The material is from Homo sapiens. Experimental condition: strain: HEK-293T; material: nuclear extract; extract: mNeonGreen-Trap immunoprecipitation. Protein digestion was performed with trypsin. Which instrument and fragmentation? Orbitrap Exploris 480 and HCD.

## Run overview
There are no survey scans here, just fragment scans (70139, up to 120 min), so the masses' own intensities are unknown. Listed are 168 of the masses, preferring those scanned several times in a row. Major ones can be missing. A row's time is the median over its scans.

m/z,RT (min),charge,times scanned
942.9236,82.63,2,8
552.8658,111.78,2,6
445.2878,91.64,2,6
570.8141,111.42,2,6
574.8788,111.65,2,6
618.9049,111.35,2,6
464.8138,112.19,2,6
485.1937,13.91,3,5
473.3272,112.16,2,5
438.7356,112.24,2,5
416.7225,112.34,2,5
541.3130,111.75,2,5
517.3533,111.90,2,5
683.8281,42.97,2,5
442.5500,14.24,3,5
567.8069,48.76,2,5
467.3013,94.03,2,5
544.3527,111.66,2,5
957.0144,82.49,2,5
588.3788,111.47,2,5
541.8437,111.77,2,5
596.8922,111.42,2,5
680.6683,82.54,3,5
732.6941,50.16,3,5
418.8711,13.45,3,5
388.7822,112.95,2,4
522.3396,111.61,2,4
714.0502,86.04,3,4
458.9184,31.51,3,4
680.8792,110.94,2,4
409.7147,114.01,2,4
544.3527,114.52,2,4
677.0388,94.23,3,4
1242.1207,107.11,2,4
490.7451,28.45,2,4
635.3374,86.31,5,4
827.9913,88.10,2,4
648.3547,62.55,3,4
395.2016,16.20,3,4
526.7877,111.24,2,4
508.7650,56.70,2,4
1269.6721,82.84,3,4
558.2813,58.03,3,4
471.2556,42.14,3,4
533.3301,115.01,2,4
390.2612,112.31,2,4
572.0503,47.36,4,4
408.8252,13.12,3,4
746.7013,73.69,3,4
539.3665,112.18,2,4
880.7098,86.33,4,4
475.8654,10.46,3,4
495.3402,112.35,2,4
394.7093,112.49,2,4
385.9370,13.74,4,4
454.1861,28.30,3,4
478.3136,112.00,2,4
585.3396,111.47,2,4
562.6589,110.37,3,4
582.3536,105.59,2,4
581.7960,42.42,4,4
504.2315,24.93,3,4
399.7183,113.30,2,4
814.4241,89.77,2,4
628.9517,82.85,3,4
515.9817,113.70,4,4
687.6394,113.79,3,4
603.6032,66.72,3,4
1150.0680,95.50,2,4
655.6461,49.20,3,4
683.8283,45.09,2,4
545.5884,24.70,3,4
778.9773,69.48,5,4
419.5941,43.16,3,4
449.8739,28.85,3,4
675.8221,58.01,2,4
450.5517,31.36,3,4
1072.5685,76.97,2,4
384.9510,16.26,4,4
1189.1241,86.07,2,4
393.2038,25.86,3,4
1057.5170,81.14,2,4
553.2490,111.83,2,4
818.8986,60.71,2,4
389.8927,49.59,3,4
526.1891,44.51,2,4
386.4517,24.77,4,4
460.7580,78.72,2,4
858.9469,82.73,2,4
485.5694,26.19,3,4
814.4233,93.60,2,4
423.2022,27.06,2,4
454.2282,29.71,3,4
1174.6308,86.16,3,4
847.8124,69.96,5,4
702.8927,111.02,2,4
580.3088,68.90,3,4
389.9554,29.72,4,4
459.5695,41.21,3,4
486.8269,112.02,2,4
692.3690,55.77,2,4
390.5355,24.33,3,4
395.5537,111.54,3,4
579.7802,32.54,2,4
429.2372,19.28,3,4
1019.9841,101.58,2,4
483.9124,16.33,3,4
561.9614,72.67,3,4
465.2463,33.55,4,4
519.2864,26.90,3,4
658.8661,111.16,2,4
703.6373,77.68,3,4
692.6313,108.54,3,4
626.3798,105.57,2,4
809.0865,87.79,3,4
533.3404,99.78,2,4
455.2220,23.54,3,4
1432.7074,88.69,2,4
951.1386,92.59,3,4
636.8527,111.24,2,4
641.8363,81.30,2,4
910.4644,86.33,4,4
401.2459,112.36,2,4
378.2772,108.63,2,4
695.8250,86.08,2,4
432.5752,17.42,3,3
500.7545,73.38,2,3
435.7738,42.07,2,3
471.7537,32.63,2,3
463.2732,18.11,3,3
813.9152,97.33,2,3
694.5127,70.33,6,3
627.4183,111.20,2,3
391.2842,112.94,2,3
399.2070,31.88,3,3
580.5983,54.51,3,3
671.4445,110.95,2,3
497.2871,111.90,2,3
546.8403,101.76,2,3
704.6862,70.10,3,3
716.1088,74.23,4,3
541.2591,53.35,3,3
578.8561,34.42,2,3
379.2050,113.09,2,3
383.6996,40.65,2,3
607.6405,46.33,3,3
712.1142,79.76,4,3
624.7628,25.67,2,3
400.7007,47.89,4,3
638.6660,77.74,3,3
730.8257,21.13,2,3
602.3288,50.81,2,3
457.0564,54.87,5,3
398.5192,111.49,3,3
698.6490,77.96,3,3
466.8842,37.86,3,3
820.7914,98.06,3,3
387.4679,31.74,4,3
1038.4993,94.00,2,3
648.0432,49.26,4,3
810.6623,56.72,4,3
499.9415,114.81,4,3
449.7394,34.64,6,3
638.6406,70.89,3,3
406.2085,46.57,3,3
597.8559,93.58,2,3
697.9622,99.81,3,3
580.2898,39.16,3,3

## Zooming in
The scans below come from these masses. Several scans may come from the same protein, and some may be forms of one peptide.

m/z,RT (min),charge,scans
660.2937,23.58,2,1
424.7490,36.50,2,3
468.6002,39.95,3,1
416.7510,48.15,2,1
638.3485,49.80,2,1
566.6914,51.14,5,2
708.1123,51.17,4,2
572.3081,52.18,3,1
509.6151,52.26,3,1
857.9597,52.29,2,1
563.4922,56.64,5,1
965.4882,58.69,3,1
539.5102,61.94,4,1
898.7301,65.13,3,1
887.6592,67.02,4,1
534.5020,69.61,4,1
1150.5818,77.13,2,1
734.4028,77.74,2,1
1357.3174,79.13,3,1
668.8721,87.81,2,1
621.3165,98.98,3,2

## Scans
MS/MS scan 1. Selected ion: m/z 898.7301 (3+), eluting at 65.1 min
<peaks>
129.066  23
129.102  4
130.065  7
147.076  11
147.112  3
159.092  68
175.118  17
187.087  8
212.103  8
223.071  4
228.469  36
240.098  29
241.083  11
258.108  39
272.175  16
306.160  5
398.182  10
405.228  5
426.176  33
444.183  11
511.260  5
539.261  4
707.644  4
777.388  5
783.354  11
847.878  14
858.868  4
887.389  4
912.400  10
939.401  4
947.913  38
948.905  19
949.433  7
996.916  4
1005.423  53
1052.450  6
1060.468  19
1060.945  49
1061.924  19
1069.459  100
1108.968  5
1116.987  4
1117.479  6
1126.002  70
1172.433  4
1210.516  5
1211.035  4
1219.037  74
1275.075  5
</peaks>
Ions assigned: 1069.459 (y20++); 1219.037 (y22++); 1126.002 (y21++); 159.092 (immonium W); 1005.423 (y19++); 1060.945 (y20-NH3++); 258.108 (b2+); 947.913 (y18++); 426.176 (b3-H2O+); 240.098 (b2-H2O+); 129.066 (internal AG); 1060.468 (y20-H2O++); 175.118 (y1+); 847.878 (y16++); 444.183 (b3+); 241.083 (b2-NH3+); 783.354 (y15++); 912.400 (y17++); 1117.479 (y21-NH3++); 1210.516 (y22-NH3++); 539.261 (b4-H2O+); 939.401 (y18-NH3++); 1116.987 (y21-H2O++); 996.916 (y19-NH3++)
Sequences that fit:
1. EQWIQDAEECD[-18.0106]RAGSVATCQAVM[+15.9949]R 15%
2. EQWIQDAEECDRAGSVAT[-18.0106]CQAVM[+15.9949]R 10%
3. EQWIQDAEECDRAGS[-18.0106]VATCQAVM[+15.9949]R 10%
Source protein: Pre-mRNA-processing factor 6 (PRPF6, O94906), if the peptide is right

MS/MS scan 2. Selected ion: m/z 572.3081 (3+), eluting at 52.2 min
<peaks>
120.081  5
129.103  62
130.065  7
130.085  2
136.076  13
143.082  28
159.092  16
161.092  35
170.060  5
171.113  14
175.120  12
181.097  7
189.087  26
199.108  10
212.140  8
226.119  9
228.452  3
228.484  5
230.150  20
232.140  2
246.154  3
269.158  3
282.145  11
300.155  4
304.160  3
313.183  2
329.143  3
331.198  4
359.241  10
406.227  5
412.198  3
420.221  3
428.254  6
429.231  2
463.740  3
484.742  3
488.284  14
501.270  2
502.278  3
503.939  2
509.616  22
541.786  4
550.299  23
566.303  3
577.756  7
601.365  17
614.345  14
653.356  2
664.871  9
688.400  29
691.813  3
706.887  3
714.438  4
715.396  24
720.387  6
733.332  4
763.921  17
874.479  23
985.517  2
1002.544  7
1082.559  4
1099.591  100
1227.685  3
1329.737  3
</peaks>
Ions assigned: 1099.591 (y9+); 161.092 (a2+); 688.400 (y6+); 189.087 (b2+); 715.396 (y12++); 550.299 (y9++); 874.479 (y7+); 509.616 (y13+++); 230.150 (internal TK); 601.365 (y5+); 763.921 (y13++); 159.092 (immonium W); 488.284 (y4+); 614.345 (y10++); 171.113 (internal TP-CO); 175.120 (y1+); 199.108 (internal TP); 359.241 (y3+); 226.119 (internal PQ); 664.871 (y11++); 212.140 (internal TK-H2O); 181.097 (internal TP-H2O); 1002.544 (y8+); 428.254 (internal PTTK); 300.155 (b6-NH3++); 331.198 (internal TTK); 1082.559 (y9-NH3+); 541.786 (y9-NH3++); 706.887 (y12-NH3++); 1227.685 (y10+); 246.154 (y2+); 566.303 (p-H2O+++); 412.198 (internal PQW); 985.517 (y8-NH3+); 429.231 (y7-NH3++)
Sequences that fit:
1. STPTTKPQWSLELAR 99%
Source protein: Transcription initiation factor TFIID subunit 2 (TAF2, Q6P1X5)

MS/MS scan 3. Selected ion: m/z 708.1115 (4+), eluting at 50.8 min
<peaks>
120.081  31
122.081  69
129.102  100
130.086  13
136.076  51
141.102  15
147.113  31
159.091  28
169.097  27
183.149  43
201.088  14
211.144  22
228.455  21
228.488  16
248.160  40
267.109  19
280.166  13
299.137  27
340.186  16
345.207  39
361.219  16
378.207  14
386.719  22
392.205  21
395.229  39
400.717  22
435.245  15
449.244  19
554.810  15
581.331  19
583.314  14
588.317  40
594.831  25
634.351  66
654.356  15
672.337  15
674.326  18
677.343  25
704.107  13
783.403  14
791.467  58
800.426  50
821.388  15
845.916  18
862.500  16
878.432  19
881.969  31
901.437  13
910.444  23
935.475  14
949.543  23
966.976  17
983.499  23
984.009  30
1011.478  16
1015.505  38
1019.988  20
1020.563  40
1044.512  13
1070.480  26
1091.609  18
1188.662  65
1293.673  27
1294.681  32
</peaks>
Ions assigned: 129.102 (y1-H2O+); 1188.662 (y12+); 791.467 (y7+); 800.426 (b8+); 183.149 (internal PL-CO); 248.160 (y2+); 1020.563 (y10+); 395.229 (y3+); 1015.505 (y19++); 147.113 (y1+); 120.081 (immonium F); 169.097 (b2-NH3+); 594.831 (y12++); 677.343 (y19+++); 949.543 (y9+); 910.444 (y17++); 211.144 (internal PL); 400.717 (b8++); 392.205 (b8-NH3++); 1019.988 (b20++); 581.331 (y5+); 449.244 (b9++); 845.916 (y16++); 1091.609 (y11+); 966.976 (y18++); 340.186 (internal PLE); 1011.478 (b20-NH3++); 862.500 (y8+); 654.356 (y13-H2O++); 821.388 (b15++); 378.207 (y3-NH3+); 783.403 (b8-NH3+); 583.314 (b6-H2O+); 130.086 (y1-NH3+); 901.437 (y17-H2O++)
Sequences that fit:
1. KGTGKEQAPLEM[+15.9949]SMHPAASAPLSVFTK 50%
2. KGTGKEQAPLEMSM[+15.9949]HPAASAPLSVFTK 50%
Source protein: Transcription initiation factor TFIID subunit 2 (TAF2, Q6P1X5)

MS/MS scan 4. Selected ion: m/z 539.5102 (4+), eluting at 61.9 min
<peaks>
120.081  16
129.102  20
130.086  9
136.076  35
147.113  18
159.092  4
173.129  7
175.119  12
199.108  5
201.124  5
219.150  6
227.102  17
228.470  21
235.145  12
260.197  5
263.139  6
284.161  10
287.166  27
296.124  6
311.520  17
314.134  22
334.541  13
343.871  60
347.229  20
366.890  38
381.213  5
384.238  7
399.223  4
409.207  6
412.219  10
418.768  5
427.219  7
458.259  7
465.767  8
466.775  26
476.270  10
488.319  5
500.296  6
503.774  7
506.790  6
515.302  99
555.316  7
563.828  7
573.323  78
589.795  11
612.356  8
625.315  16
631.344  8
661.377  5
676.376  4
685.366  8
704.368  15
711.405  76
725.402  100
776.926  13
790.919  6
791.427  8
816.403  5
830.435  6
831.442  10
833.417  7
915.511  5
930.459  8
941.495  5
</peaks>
Ions assigned: 136.076 (immonium Y); 625.315 (y11++); 120.081 (immonium F); 175.119 (y1+); 589.795 (y10++); 503.774 (y8++); 159.092 (immonium W)
Sequences that fit:
1. YGAWDEALAGDVAFDKDRR 60%
Source protein: Zinc finger protein 516 (ZNF516, Q92618), if the peptide is right
Probably co-isolated: VYFRLPRPPPPEMPESLK [z=4] - 147.113 (y1+); 260.197 (y2+); 263.139 (b2+); 347.229 (y3+); 476.270 (y4+); 573.323 (y5+); 704.368 (y6+); 930.459 (y8+)

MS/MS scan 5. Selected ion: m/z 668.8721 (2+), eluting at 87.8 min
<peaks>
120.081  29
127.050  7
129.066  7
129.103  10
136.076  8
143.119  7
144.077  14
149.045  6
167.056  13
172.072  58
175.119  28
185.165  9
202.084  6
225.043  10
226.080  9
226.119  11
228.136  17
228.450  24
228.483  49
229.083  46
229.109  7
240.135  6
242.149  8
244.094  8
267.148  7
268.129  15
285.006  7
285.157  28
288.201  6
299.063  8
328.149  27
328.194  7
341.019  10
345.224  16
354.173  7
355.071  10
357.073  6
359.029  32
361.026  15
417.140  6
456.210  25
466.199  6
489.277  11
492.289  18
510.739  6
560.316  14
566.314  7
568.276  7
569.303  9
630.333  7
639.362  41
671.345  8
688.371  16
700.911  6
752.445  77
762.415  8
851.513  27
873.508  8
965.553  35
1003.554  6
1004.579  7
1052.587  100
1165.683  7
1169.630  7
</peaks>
Ions assigned: 1052.587 (y9+); 752.445 (y6+); 172.072 (b2+); 639.362 (y5+); 965.553 (y8+); 120.081 (immonium F); 175.119 (y1+); 285.157 (b3+); 851.513 (y7+); 492.289 (y4+); 345.224 (y3+); 268.129 (b3-NH3+); 144.077 (a2+); 328.194 (y3-NH3+); 267.148 (b3-H2O+); 568.276 (b6-NH3+); 354.173 (b4-H2O+); 288.201 (y2+); 202.084 (internal SN)
Sequences that fit:
1. NGLSNVLFFGLR 99%
Source protein: Mitochondrial nicotinamide adenine dinucleotide transporter SLC25A51 (SLC25A51, Q9H1U9) (or a close relative)

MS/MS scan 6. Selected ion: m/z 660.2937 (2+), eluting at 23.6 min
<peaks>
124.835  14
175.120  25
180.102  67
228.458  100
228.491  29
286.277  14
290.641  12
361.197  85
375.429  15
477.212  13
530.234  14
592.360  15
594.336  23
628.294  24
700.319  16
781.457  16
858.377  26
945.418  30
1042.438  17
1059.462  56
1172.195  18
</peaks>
Ions assigned: 361.197 (y2+); 1059.462 (y9+); 945.418 (y8+); 858.377 (y7+); 175.120 (y1+); 628.294 (p-CH4SO++); 1042.438 (y9-NH3+); 700.319 (y5+); 530.234 (y9++)
Sequences that fit:
1. LM[+15.9949]NSGTSHDWR 99%
Source protein: Transcription initiation factor TFIID subunit 2 (TAF2, Q6P1X5)

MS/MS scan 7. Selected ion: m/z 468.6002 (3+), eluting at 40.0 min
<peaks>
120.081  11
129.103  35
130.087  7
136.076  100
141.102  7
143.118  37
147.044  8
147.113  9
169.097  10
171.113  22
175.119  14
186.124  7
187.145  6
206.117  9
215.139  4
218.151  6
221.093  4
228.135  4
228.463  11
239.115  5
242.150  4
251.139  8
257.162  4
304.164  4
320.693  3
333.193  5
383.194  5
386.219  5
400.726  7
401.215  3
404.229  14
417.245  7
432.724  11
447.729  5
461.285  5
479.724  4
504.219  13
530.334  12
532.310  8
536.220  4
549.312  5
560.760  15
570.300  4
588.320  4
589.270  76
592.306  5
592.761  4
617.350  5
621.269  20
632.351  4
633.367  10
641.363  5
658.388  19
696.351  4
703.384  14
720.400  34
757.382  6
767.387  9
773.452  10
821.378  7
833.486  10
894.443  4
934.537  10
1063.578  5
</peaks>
Ions assigned: 143.118 (a2+); 129.103 (y1-H2O+); 720.400 (y7+); 171.113 (b2+); 833.486 (y8+); 934.537 (y9+); 633.367 (y6+); 147.113 (y1+); 130.087 (y1-NH3+); 417.245 (y8++); 617.350 (y12++); 461.285 (y4+); 1063.578 (y10+); 228.135 (b3+); 242.150 (internal AGL)
Sequences that fit:
1. VAGLETISTATGRK 99%
Source protein: Delta(14)-sterol reductase TM7SF2 (TM7SF2, O76062)

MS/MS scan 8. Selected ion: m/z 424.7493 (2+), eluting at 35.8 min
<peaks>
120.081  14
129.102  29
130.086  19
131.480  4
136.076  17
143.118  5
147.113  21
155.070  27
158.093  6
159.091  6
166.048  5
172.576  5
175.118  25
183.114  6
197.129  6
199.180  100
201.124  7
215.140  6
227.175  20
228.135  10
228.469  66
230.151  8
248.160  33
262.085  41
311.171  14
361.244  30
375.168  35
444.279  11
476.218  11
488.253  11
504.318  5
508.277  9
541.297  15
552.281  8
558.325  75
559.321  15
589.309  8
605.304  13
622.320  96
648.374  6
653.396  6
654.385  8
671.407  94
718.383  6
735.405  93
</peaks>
Ions assigned: 199.180 (a2+); 622.320 (y5+); 671.407 (y6-CH4SO+); 735.405 (y6+); 558.325 (y5-CH4SO+); 262.085 (internal NM[+15.9949]); 375.168 (internal LNM[+15.9949]); 248.160 (y2+); 361.244 (y3+); 129.102 (y1-H2O+); 147.113 (y1+); 227.175 (b2+); 130.086 (y1-NH3+); 476.218 (internal NM[+15.9949]LT); 488.253 (b4+); 444.279 (y4-CH4SO+); 228.135 (internal LN); 508.277 (y4+); 230.151 (y2-H2O+); 215.140 (internal LT); 197.129 (internal LT-H2O); 718.383 (y6-NH3+)
Sequences that fit:
1. ILNM[+15.9949]LTK 99%
Source protein: Transcription initiation factor TFIID subunit 2 (TAF2, Q6P1X5)

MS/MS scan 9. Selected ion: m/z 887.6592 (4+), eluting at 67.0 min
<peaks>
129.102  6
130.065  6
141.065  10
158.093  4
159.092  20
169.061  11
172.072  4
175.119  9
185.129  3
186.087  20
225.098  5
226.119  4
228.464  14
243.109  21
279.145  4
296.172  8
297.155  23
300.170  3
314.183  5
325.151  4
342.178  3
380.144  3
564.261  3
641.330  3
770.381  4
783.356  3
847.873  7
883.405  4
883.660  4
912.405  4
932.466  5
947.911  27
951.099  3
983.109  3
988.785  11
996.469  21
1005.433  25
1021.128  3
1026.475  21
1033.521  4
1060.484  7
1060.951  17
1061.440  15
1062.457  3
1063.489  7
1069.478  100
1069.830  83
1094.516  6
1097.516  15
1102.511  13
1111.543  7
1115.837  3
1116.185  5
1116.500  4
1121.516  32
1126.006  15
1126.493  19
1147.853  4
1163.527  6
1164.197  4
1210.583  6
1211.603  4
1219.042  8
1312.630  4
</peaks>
Ions assigned: 1069.478 (y20++); 1121.516 (y30+++); 947.911 (y18++); 1005.433 (y19++); 243.109 (b3+); 1026.475 (y27+++); 159.092 (immonium W); 186.087 (b2+); 1060.951 (y20-NH3++); 1126.006 (y21++); 1102.511 (y29+++); 169.061 (b2-NH3+); 988.785 (y26+++); 175.119 (y1+); 1219.042 (y22++); 1063.489 (y10+); 847.873 (y16++); 1111.543 (b10+); 1094.516 (b10-NH3+); 225.098 (b3-H2O+); 314.183 (a4+); 158.093 (a2+); 883.660 (p-NH3++++ isotope); 325.151 (b4-NH3+); 883.405 (p-NH3++++); 912.405 (y17++); 172.072 (internal NG); 783.356 (y15++); 342.178 (b4+); 300.170 (internal WI)
Sequences that fit:
1. ANGVEINREQWIQDAEECDRAGSVAT[-18.0106]CQAVM[+15.9949]R 15%
2. ANGVEINREQWIQDAEECDRAGS[-18.0106]VATCQAVM[+15.9949]R 10%
3. ANGVEINREQWIQDAEECD[-18.0106]RAGSVATCQAVM[+15.9949]R 10%
Source protein: Pre-mRNA-processing factor 6 (PRPF6, O94906), if the peptide is right

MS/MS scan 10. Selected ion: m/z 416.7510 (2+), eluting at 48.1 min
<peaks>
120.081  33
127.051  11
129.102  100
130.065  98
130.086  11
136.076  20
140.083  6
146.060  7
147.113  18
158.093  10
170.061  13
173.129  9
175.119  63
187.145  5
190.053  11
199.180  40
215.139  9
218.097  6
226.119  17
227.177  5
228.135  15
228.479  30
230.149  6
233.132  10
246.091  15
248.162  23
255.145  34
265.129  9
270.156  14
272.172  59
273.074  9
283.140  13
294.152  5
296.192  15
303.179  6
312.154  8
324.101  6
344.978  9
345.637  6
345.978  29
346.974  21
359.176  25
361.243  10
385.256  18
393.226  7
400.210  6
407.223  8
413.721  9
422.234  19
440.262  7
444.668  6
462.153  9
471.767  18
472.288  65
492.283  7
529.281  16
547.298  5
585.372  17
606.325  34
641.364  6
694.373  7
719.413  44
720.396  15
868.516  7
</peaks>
Against scan 8, this peptide measures about 16.00 Da lighter. Shared peaks include that scan's b2+, y1+, y2+ and y3+. Moved by the same mass: that scan's y4+ to 492.283, y5+ to 606.325, y6+ to 719.413.
Ions assigned: 129.102 (y1-H2O+); 719.413 (y6+); 199.180 (a2+); 606.325 (y5+); 248.162 (y2+); 147.113 (y1+); 130.086 (y1-NH3+); 361.243 (y3+); 492.283 (y4+); 230.149 (y2-H2O+); 227.177 (b2+)
Sequences that fit:
1. ILNMLTK 99%
Source protein: Transcription initiation factor TFIID subunit 2 (TAF2, Q6P1X5)

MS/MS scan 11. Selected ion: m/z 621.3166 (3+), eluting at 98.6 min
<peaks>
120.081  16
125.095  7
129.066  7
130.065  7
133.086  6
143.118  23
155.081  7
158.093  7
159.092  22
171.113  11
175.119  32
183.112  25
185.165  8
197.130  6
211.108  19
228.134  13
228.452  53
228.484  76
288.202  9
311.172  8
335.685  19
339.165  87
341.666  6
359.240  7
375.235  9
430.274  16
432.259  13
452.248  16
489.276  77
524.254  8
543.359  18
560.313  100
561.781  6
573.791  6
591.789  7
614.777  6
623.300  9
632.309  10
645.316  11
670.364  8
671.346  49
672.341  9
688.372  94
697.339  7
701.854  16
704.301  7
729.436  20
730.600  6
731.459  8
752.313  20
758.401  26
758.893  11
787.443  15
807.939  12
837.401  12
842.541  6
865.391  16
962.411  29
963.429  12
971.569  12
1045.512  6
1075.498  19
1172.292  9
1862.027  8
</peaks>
Ions assigned: 175.119 (y1+); 143.118 (a2+); 159.092 (immonium W); 729.436 (y6+); 543.359 (y5+); 430.274 (y4+); 837.401 (y15-NH3++); 971.569 (y8+); 171.113 (b2+); 359.240 (y3+); 158.093 (y1-NH3+)
Sequences that fit:
1. AVECCPTSVELWLALAR via the M+1 peak 95%
Source protein: Pre-mRNA-processing factor 6 (PRPF6, O94906)

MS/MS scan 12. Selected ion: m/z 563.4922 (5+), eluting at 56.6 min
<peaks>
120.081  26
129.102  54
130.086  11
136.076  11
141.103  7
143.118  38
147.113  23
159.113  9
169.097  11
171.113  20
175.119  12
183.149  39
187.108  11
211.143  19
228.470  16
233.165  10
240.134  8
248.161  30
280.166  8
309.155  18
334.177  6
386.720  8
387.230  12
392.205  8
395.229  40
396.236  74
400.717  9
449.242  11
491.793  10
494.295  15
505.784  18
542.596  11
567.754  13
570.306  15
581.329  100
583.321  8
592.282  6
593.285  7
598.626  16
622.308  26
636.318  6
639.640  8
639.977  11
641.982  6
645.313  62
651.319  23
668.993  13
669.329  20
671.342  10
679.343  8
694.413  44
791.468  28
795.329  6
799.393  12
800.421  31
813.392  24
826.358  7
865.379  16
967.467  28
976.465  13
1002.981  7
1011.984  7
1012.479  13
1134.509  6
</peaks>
Ions assigned: 581.329 (y5+); 396.236 (y7++); 129.102 (y1-H2O+); 694.413 (y6+); 395.229 (y3+); 183.149 (internal PL-CO); 800.421 (b8+); 248.161 (y2+); 791.468 (y7+); 967.467 (b19-H2O++); 120.081 (immonium F); 622.308 (b18+++); 813.392 (b15++); 651.319 (b19+++); 147.113 (y1+); 211.143 (internal PL); 505.784 (b10++); 598.626 (b17+++); 494.295 (y4+); 570.306 (b11++); 976.465 (b19++); 1012.479 (b20++ isotope); 387.230 (y7-H2O++); 187.108 (internal SV); 449.242 (b9++); 169.097 (b2-NH3+); 542.596 (b15+++); 130.086 (y1-NH3+); 400.717 (b8++); 159.113 (internal SV-CO); 583.321 (b6-H2O+); 679.343 (b13++); 240.134 (internal PAA); 392.205 (b8-NH3++); 1011.984 (b20++); 1002.981 (b20-H2O++); 334.177 (internal SVF)
Sequences that fit:
1. KGTGKEQAPLEMSMHPAASAPLSVFTK 99%
Source protein: Transcription initiation factor TFIID subunit 2 (TAF2, Q6P1X5)

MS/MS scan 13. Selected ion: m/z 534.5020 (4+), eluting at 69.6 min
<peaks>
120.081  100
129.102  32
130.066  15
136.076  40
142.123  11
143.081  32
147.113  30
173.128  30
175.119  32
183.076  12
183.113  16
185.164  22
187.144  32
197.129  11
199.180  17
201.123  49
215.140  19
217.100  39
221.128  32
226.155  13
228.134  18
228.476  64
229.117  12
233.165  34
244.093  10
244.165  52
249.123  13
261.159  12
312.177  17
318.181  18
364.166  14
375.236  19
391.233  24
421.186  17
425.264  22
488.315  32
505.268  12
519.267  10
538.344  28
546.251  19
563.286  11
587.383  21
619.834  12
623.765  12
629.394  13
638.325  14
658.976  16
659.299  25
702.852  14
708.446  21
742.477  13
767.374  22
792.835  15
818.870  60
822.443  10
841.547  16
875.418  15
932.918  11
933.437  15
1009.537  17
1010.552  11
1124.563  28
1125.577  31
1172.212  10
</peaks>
Ions assigned: 120.081 (immonium F); 818.870 (y13++); 244.165 (y2+); 136.076 (immonium Y); 143.081 (b2+); 129.102 (y1-H2O+); 147.113 (y1+); 391.233 (y3+); 767.374 (y12++); 546.251 (y13+++); 875.418 (y14++); 638.325 (y10++); 702.852 (y11++); 226.155 (y2-H2O+); 932.918 (y15++)
Sequences that fit:
1. AAQDLCEEALRHYEDFPK 99%
Source protein: Pre-mRNA-processing factor 6 (PRPF6, O94906)

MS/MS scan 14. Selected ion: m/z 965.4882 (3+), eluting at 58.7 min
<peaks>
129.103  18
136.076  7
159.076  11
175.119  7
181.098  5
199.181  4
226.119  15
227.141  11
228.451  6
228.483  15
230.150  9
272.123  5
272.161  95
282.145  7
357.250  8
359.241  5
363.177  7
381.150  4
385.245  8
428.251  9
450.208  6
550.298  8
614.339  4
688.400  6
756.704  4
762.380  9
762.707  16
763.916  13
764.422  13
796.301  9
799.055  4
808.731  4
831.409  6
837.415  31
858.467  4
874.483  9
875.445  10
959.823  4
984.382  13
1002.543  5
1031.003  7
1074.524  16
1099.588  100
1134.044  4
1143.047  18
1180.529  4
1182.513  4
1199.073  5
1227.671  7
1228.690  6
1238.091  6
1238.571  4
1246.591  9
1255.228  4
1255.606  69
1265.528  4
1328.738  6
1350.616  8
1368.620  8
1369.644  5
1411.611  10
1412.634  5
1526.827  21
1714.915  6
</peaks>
Compared with scan 2, this peptide measures about 1179.54 Da heavier. Shared peaks include that scan's y6+, y7+, y8+, y9+, y9++, y10+, y10++ and y13++. Shifted by that mass: scan 2's b2+ to 1368.620 (b14+ here).
Ions assigned: 1099.588 (y9+); 272.161 (b3+); 1255.606 (y23++); 1526.827 (y13+); 1143.047 (y21++); 1074.524 (y20++); 226.119 (internal PQ); 764.422 (y13++ isotope); 763.916 (y13++); 159.076 (b2+); 230.150 (internal TK); 428.251 (internal PTTK); 1246.591 (y23-H2O++); 874.483 (y7+); 385.245 (b4+); 550.298 (y9++); 357.250 (a4+); 1350.616 (b14-H2O+); 1368.620 (b14+); 1031.003 (y19++); 363.177 (internal PQH); 175.119 (y1+); 1227.671 (y10+); 450.208 (internal PQHS); 1714.915 (y15+); 688.400 (y6+); 1328.738 (y11+); 1002.543 (y8+); 359.241 (y3+); 614.339 (y10++); 1180.529 (b12+); 959.823 (p-NH3+++); 1134.044 (y21-H2O++)
Sequences that fit:
1. SALIPQHSAGCDSTPTTKPQWSLELAR 99%
Source protein: Transcription initiation factor TFIID subunit 2 (TAF2, Q6P1X5)

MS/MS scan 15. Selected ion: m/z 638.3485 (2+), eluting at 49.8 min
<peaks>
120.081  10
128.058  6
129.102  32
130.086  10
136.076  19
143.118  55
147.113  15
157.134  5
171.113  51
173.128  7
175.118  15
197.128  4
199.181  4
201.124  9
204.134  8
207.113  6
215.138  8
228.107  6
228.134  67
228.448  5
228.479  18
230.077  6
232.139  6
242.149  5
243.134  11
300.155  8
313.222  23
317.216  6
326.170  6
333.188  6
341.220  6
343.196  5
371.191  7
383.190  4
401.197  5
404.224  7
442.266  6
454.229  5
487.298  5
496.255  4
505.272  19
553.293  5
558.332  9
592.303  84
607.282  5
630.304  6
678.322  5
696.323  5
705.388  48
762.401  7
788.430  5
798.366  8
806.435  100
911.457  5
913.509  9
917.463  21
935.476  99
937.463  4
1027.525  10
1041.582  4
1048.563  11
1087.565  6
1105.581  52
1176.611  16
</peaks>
Against scan 7, this peptide measures about 128.10 Da lighter. Recurring here: scan 7's b2+ and b3+. Shifted by that mass: that scan's y4+ to 333.188 (y3+ here), y6+ to 505.272 (y5+ here), y7+ to 592.303 (y6+ here), y8+ to 705.388 (y7+ here), y9+ to 806.435 (y8+ here).
Ions assigned: 806.435 (y8+); 935.476 (y9+); 592.303 (y6+); 228.134 (b3+); 143.118 (a2+); 1105.581 (y11+); 171.113 (b2+); 705.388 (y7+); 313.222 (a4+); 917.463 (y9-H2O+); 505.272 (y5+); 1176.611 (y12+); 175.118 (y1+); 243.134 (internal LE); 1048.563 (y10+); 201.124 (internal IS); 300.155 (internal GLE); 215.138 (internal TI); 404.224 (y4+); 173.128 (internal IS-CO); 371.191 (internal AGLE); 232.139 (y2+); 1087.565 (y11-H2O+); 333.188 (y3+); 341.220 (b4+); 788.430 (y8-H2O+); 242.149 (internal AGL); 553.293 (y11++); 197.128 (internal TI-H2O)
Sequences that fit:
1. VAGLETISTATGR 99%
Source protein: Delta(14)-sterol reductase TM7SF2 (TM7SF2, O76062)

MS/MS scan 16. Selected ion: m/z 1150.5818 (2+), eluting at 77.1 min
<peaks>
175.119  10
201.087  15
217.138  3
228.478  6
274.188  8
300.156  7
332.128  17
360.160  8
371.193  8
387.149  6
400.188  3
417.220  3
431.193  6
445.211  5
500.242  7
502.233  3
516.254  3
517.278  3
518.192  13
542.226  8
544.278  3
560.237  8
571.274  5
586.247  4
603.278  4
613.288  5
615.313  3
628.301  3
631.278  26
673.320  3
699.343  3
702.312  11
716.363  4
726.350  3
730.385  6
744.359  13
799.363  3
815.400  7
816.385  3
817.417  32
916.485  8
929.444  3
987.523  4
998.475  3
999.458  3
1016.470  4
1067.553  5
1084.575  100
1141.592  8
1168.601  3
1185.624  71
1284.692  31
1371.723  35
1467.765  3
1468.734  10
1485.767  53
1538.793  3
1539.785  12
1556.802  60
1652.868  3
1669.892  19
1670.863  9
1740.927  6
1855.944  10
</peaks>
Ions assigned: 1084.575 (y10+); 1185.624 (y11+); 1556.802 (y15+); 1485.767 (y14+); 1371.723 (y13+); 817.417 (y7+); 1284.692 (y12+); 631.278 (b6+); 1669.892 (y16+); 332.128 (b3+); 201.087 (b2+); 744.359 (b7+); 1539.785 (y15-NH3+); 1468.734 (y14-NH3+); 1855.944 (y18+); 175.119 (y1+); 916.485 (y8+); 274.188 (y2+); 542.226 (b5-H2O+); 360.160 (internal MID); 560.237 (b5+); 371.193 (internal DALA); 815.400 (b8+); 300.156 (internal IDA); 500.242 (y4-NH3+); 1740.927 (y17+); 730.385 (y6+); 431.193 (internal MIDA); 445.211 (b4+); 1067.553 (y10-NH3+); 1016.470 (b10+); 603.278 (a6+); 716.363 (a7+); 987.523 (y9+); 1538.793 (y15-H2O+); 929.444 (b9+); 1467.765 (y14-H2O+); 1168.601 (y11-NH3+); 417.220 (a4+); 517.278 (y4+); 726.350 (b7-H2O+); 1652.868 (y16-NH3+)
Sequences that fit:
1. AEMIDALANSVTPAVSVNNEVR 99%
Source protein: Transcription initiation factor TFIID subunit 2 (TAF2, Q6P1X5)

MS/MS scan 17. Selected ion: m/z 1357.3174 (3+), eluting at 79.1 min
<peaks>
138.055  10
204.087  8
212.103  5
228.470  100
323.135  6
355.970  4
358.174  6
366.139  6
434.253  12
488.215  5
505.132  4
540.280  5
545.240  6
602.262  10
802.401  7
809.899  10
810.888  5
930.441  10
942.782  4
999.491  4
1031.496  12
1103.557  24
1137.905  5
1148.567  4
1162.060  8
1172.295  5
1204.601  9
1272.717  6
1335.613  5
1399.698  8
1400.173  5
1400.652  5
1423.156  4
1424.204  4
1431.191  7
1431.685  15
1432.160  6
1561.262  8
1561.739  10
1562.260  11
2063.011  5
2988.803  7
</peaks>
Ions assigned: 1103.557 (y10+); 1431.685 (y28++ isotope); 1031.496 (y20++); 434.253 (y3+); 930.441 (b9-NH3+); 602.262 (b6-NH3+); 809.899 (y15++); 1204.601 (y11+); 1561.262 (y30++); 1431.191 (y28++); 358.174 (b3+); 545.240 (b5-NH3+); 212.103 (b2-H2O+); 1400.652 (b14-H2O+); 488.215 (b4-NH3+); 540.280 (internal PGGLNT); 999.491 (y20-CH4SO++)
Sequences that fit:
1. QTQFGGLNTPYPGGLNTPYPGGMTPGLM[+15.9949]TPGTGELDMRK via the M+2 peak 45%
2. QTQFGGLNTPYPGGLNTPYPGGM[+15.9949]TPGLMTPGTGELDMRK via the M+2 peak 5%
Source protein: Pre-mRNA-processing factor 6 (PRPF6, O94906), if the peptide is right

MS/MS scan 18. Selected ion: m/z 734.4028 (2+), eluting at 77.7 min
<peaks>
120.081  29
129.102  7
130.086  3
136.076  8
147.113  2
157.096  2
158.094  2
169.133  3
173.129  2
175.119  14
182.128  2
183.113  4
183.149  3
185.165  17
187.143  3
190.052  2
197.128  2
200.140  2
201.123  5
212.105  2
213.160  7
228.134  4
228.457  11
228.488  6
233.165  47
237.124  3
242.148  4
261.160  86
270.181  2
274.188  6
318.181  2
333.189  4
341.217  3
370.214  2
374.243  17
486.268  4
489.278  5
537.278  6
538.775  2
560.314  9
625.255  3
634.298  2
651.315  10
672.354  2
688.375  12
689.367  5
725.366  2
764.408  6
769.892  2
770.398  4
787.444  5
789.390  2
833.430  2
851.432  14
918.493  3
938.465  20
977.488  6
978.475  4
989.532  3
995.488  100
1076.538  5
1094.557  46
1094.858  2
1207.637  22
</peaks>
Ions assigned: 995.488 (y10+); 261.160 (b2+); 233.165 (a2+); 1094.557 (y11+); 120.081 (immonium F); 1207.637 (y12+); 938.465 (y9+); 374.243 (b3+); 185.165 (internal LV-CO); 175.119 (y1+); 851.432 (y8+); 651.315 (y6+); 129.102 (internal VG-CO); 213.160 (internal LV); 764.408 (y7+); 537.278 (y5+); 977.488 (y10-H2O+); 201.123 (internal SL); 1076.538 (y11-H2O+); 978.475 (y10-NH3+); 228.134 (internal LN); 333.189 (y3+); 183.113 (internal SL-H2O); 634.298 (y6-NH3+); 200.140 (internal LN-CO); 173.129 (internal SL-CO); 158.094 (y1-NH3+); 157.096 (internal VG); 270.181 (internal LVG); 538.775 (y11-H2O++); 833.430 (y8-H2O+)
Sequences that fit:
1. LFLVGSSLNGFGTR 99%
Source protein: Poly(A) RNA polymerase GLD2 (TENT2, Q6PIY7)

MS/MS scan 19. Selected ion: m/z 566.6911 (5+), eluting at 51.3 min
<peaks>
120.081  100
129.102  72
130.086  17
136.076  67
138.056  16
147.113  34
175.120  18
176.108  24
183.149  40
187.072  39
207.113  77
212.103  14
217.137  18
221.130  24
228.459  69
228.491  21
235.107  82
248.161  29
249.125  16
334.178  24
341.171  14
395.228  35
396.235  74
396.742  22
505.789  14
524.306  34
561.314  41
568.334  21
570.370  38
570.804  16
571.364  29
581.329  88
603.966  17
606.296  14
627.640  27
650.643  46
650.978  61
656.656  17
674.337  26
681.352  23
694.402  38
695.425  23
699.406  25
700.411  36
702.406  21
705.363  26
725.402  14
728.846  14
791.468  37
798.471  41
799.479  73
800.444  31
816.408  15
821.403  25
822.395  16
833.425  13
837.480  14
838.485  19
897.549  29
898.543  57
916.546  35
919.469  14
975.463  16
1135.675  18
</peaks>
Ions assigned: 120.081 (immonium F); 581.329 (y5+); 396.235 (y7++); 129.102 (y1-H2O+); 694.402 (y6+); 791.468 (y7+); 395.228 (y3+); 147.113 (y1+); 248.161 (y2+); 627.640 (b18+++); 821.403 (b15++); 334.178 (internal SVF); 603.966 (b17+++); 130.086 (y1-NH3+); 656.656 (b19+++); 975.463 (b19-H2O++); 505.789 (b10++)
Sequences that fit:
1. KGTGKEQAPLEMSM[+15.9949]HPAASAPLSVFTK 45%
2. KGTGKEQAPLEM[+15.9949]SMHPAASAPLSVFTK 45%
Source protein: Transcription initiation factor TFIID subunit 2 (TAF2, Q6P1X5)

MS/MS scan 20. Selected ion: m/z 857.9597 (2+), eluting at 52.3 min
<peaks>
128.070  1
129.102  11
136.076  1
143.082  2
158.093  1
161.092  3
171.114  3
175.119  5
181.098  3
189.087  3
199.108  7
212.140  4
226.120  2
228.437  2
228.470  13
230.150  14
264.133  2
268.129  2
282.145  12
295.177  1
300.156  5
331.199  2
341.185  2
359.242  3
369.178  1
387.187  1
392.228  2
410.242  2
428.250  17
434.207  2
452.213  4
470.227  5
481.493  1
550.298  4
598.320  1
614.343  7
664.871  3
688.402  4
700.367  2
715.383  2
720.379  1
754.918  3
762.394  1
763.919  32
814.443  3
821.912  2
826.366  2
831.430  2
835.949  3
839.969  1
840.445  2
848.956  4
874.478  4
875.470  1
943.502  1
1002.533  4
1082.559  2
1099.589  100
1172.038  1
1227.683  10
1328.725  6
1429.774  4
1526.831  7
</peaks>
The same neutral mass as scan 2, in a different charge state and at about the same time. Shared peaks include that scan's y8+, y9+, y9++, y10+, y10++, y11++, y12++ and y13++.
Ions assigned: 1099.589 (y9+); 763.919 (y13++); 428.250 (internal PTTK); 230.150 (internal TK); 282.145 (internal TPT-H2O); 1227.683 (y10+); 199.108 (internal TP); 614.343 (y10++); 1526.831 (y13+); 1328.725 (y11+); 300.156 (internal TPT); 470.227 (b5-H2O+); 175.119 (y1+); 874.478 (y7+); 1429.774 (y12+); 688.402 (y6+); 212.140 (internal TK-H2O); 550.298 (y9++); 848.956 (p-H2O++); 1002.533 (y8+); 181.098 (internal TP-H2O); 754.918 (y13-H2O++); 664.871 (y11++); 189.087 (b2+); 161.092 (a2+); 359.242 (y3+); 814.443 (y14++); 171.114 (internal TP-CO); 1082.559 (y9-NH3+); 226.120 (internal PQ); 331.199 (internal TTK); 268.129 (b3-H2O+); 715.383 (y12++); 158.093 (y1-NH3+); 387.187 (b4+); 762.394 (b14-NH3++); 598.320 (b6-H2O+); 369.178 (b4-H2O+)
Sequences that fit:
1. STPTTKPQWSLELAR 99%
Source protein: Transcription initiation factor TFIID subunit 2 (TAF2, Q6P1X5)

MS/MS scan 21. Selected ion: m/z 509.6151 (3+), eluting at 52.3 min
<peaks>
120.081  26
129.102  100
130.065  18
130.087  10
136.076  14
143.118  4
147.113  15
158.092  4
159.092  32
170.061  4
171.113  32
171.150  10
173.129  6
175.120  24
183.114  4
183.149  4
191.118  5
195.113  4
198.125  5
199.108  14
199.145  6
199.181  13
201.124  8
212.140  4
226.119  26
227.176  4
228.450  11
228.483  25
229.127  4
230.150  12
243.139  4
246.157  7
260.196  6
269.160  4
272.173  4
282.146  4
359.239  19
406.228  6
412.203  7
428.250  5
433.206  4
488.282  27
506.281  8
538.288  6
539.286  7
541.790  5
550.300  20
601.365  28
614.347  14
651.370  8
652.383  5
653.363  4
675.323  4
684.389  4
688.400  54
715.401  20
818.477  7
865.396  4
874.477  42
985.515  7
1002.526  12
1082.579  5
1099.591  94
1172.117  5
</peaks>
Compared with scan 2, the neutral mass is about 188.08 Da lighter. Recurring here: that scan's y5+, y6+, y7+, y8+, y9+, y9++, y10++ and y12++.
Ions assigned: 1099.591 (y9+); 688.400 (y6+); 874.477 (y7+); 159.092 (immonium W); 171.113 (a2+); 601.365 (y5+); 488.282 (y4+); 226.119 (internal PQ); 175.120 (y1+); 550.300 (y9++); 715.401 (y12++); 359.239 (y3+); 614.347 (y10++); 199.108 (b2+); 1002.526 (y8+); 230.150 (internal TK); 201.124 (internal SL); 985.515 (y8-NH3+); 246.157 (y2+); 173.129 (internal SL-CO); 541.790 (y9-NH3++); 198.125 (internal PQ-CO); 428.250 (b4+); 653.363 (b6+); 282.146 (b3-H2O+); 229.127 (y2-NH3+); 212.140 (internal TK-H2O); 183.114 (internal SL-H2O); 158.092 (y1-NH3+)
Sequences that fit:
1. PTTKPQWSLELAR 99%
Source protein: Transcription initiation factor TFIID subunit 2 (TAF2, Q6P1X5)

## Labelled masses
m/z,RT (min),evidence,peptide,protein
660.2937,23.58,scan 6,LM[+15.9949]NSGTSHDWR,TAF2
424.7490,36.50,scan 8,ILNM[+15.9949]LTK,TAF2
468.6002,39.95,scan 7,VAGLETISTATGRK,TM7SF2
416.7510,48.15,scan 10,ILNMLTK,TAF2
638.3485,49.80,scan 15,VAGLETISTATGR,TM7SF2
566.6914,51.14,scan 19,KGTGKEQAPLEMSM[+15.9949]HPAASAPLSVFTK (site uncertain),TAF2
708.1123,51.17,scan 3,KGTGKEQAPLEM[+15.9949]SMHPAASAPLSVFTK (site uncertain),TAF2
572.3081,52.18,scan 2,STPTTKPQWSLELAR,TAF2
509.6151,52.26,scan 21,PTTKPQWSLELAR,TAF2
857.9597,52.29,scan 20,STPTTKPQWSLELAR,TAF2
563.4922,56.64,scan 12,KGTGKEQAPLEMSMHPAASAPLSVFTK,TAF2
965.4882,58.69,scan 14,SALIPQHSAGCDSTPTTKPQWSLELAR,TAF2
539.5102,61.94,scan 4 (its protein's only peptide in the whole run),YGAWDEALAGDVAFDKDRR (uncertain),"ZNF516, if the peptide is right (rests on one peptide)"
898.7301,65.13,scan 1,EQWIQDAEECD[-18.0106]RAGSVATCQAVM[+15.9949]R (only a guess),"PRPF6, if the peptide is right"
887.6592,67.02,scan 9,ANGVEINREQWIQDAEECDRAGSVAT[-18.0106]CQAVM[+15.9949]R (only a guess),"PRPF6, if the peptide is right"
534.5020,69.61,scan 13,AAQDLCEEALRHYEDFPK,PRPF6
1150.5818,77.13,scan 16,AEMIDALANSVTPAVSVNNEVR,TAF2
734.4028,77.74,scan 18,LFLVGSSLNGFGTR,TENT2
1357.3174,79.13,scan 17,QTQFGGLNTPYPGGLNTPYPGGMTPGLM[+15.9949]TPGTGELDMRK via the M+2 peak (only a guess),"PRPF6, if the peptide is right"
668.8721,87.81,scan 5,NGLSNVLFFGLR,SLC25A51 (or a close relative)
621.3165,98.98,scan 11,AVECCPTSVELWLALAR via the M+1 peak,PRPF6

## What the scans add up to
- Scans 2, 3, 6, 8, 10, 12, 14, 16, 19, 20 and 21: 7 peptides of Transcription initiation factor TFIID subunit 2 (TAF2, Q6P1X5). These scans cover residues 796-817, 926-932, 956-966 and 1083-1136 of its 1199 residues.
- Scans 7 and 15: 2 peptides of Delta(14)-sterol reductase TM7SF2 (TM7SF2, O76062). These scans cover residues 323-336 of its 418 residues.
- Scans 11 and 13: 2 peptides of Pre-mRNA-processing factor 6 (PRPF6, O94906). These scans cover residues 426-442 and 693-710 of its 941 residues. Scans 1, 9 and 17 may belong here too.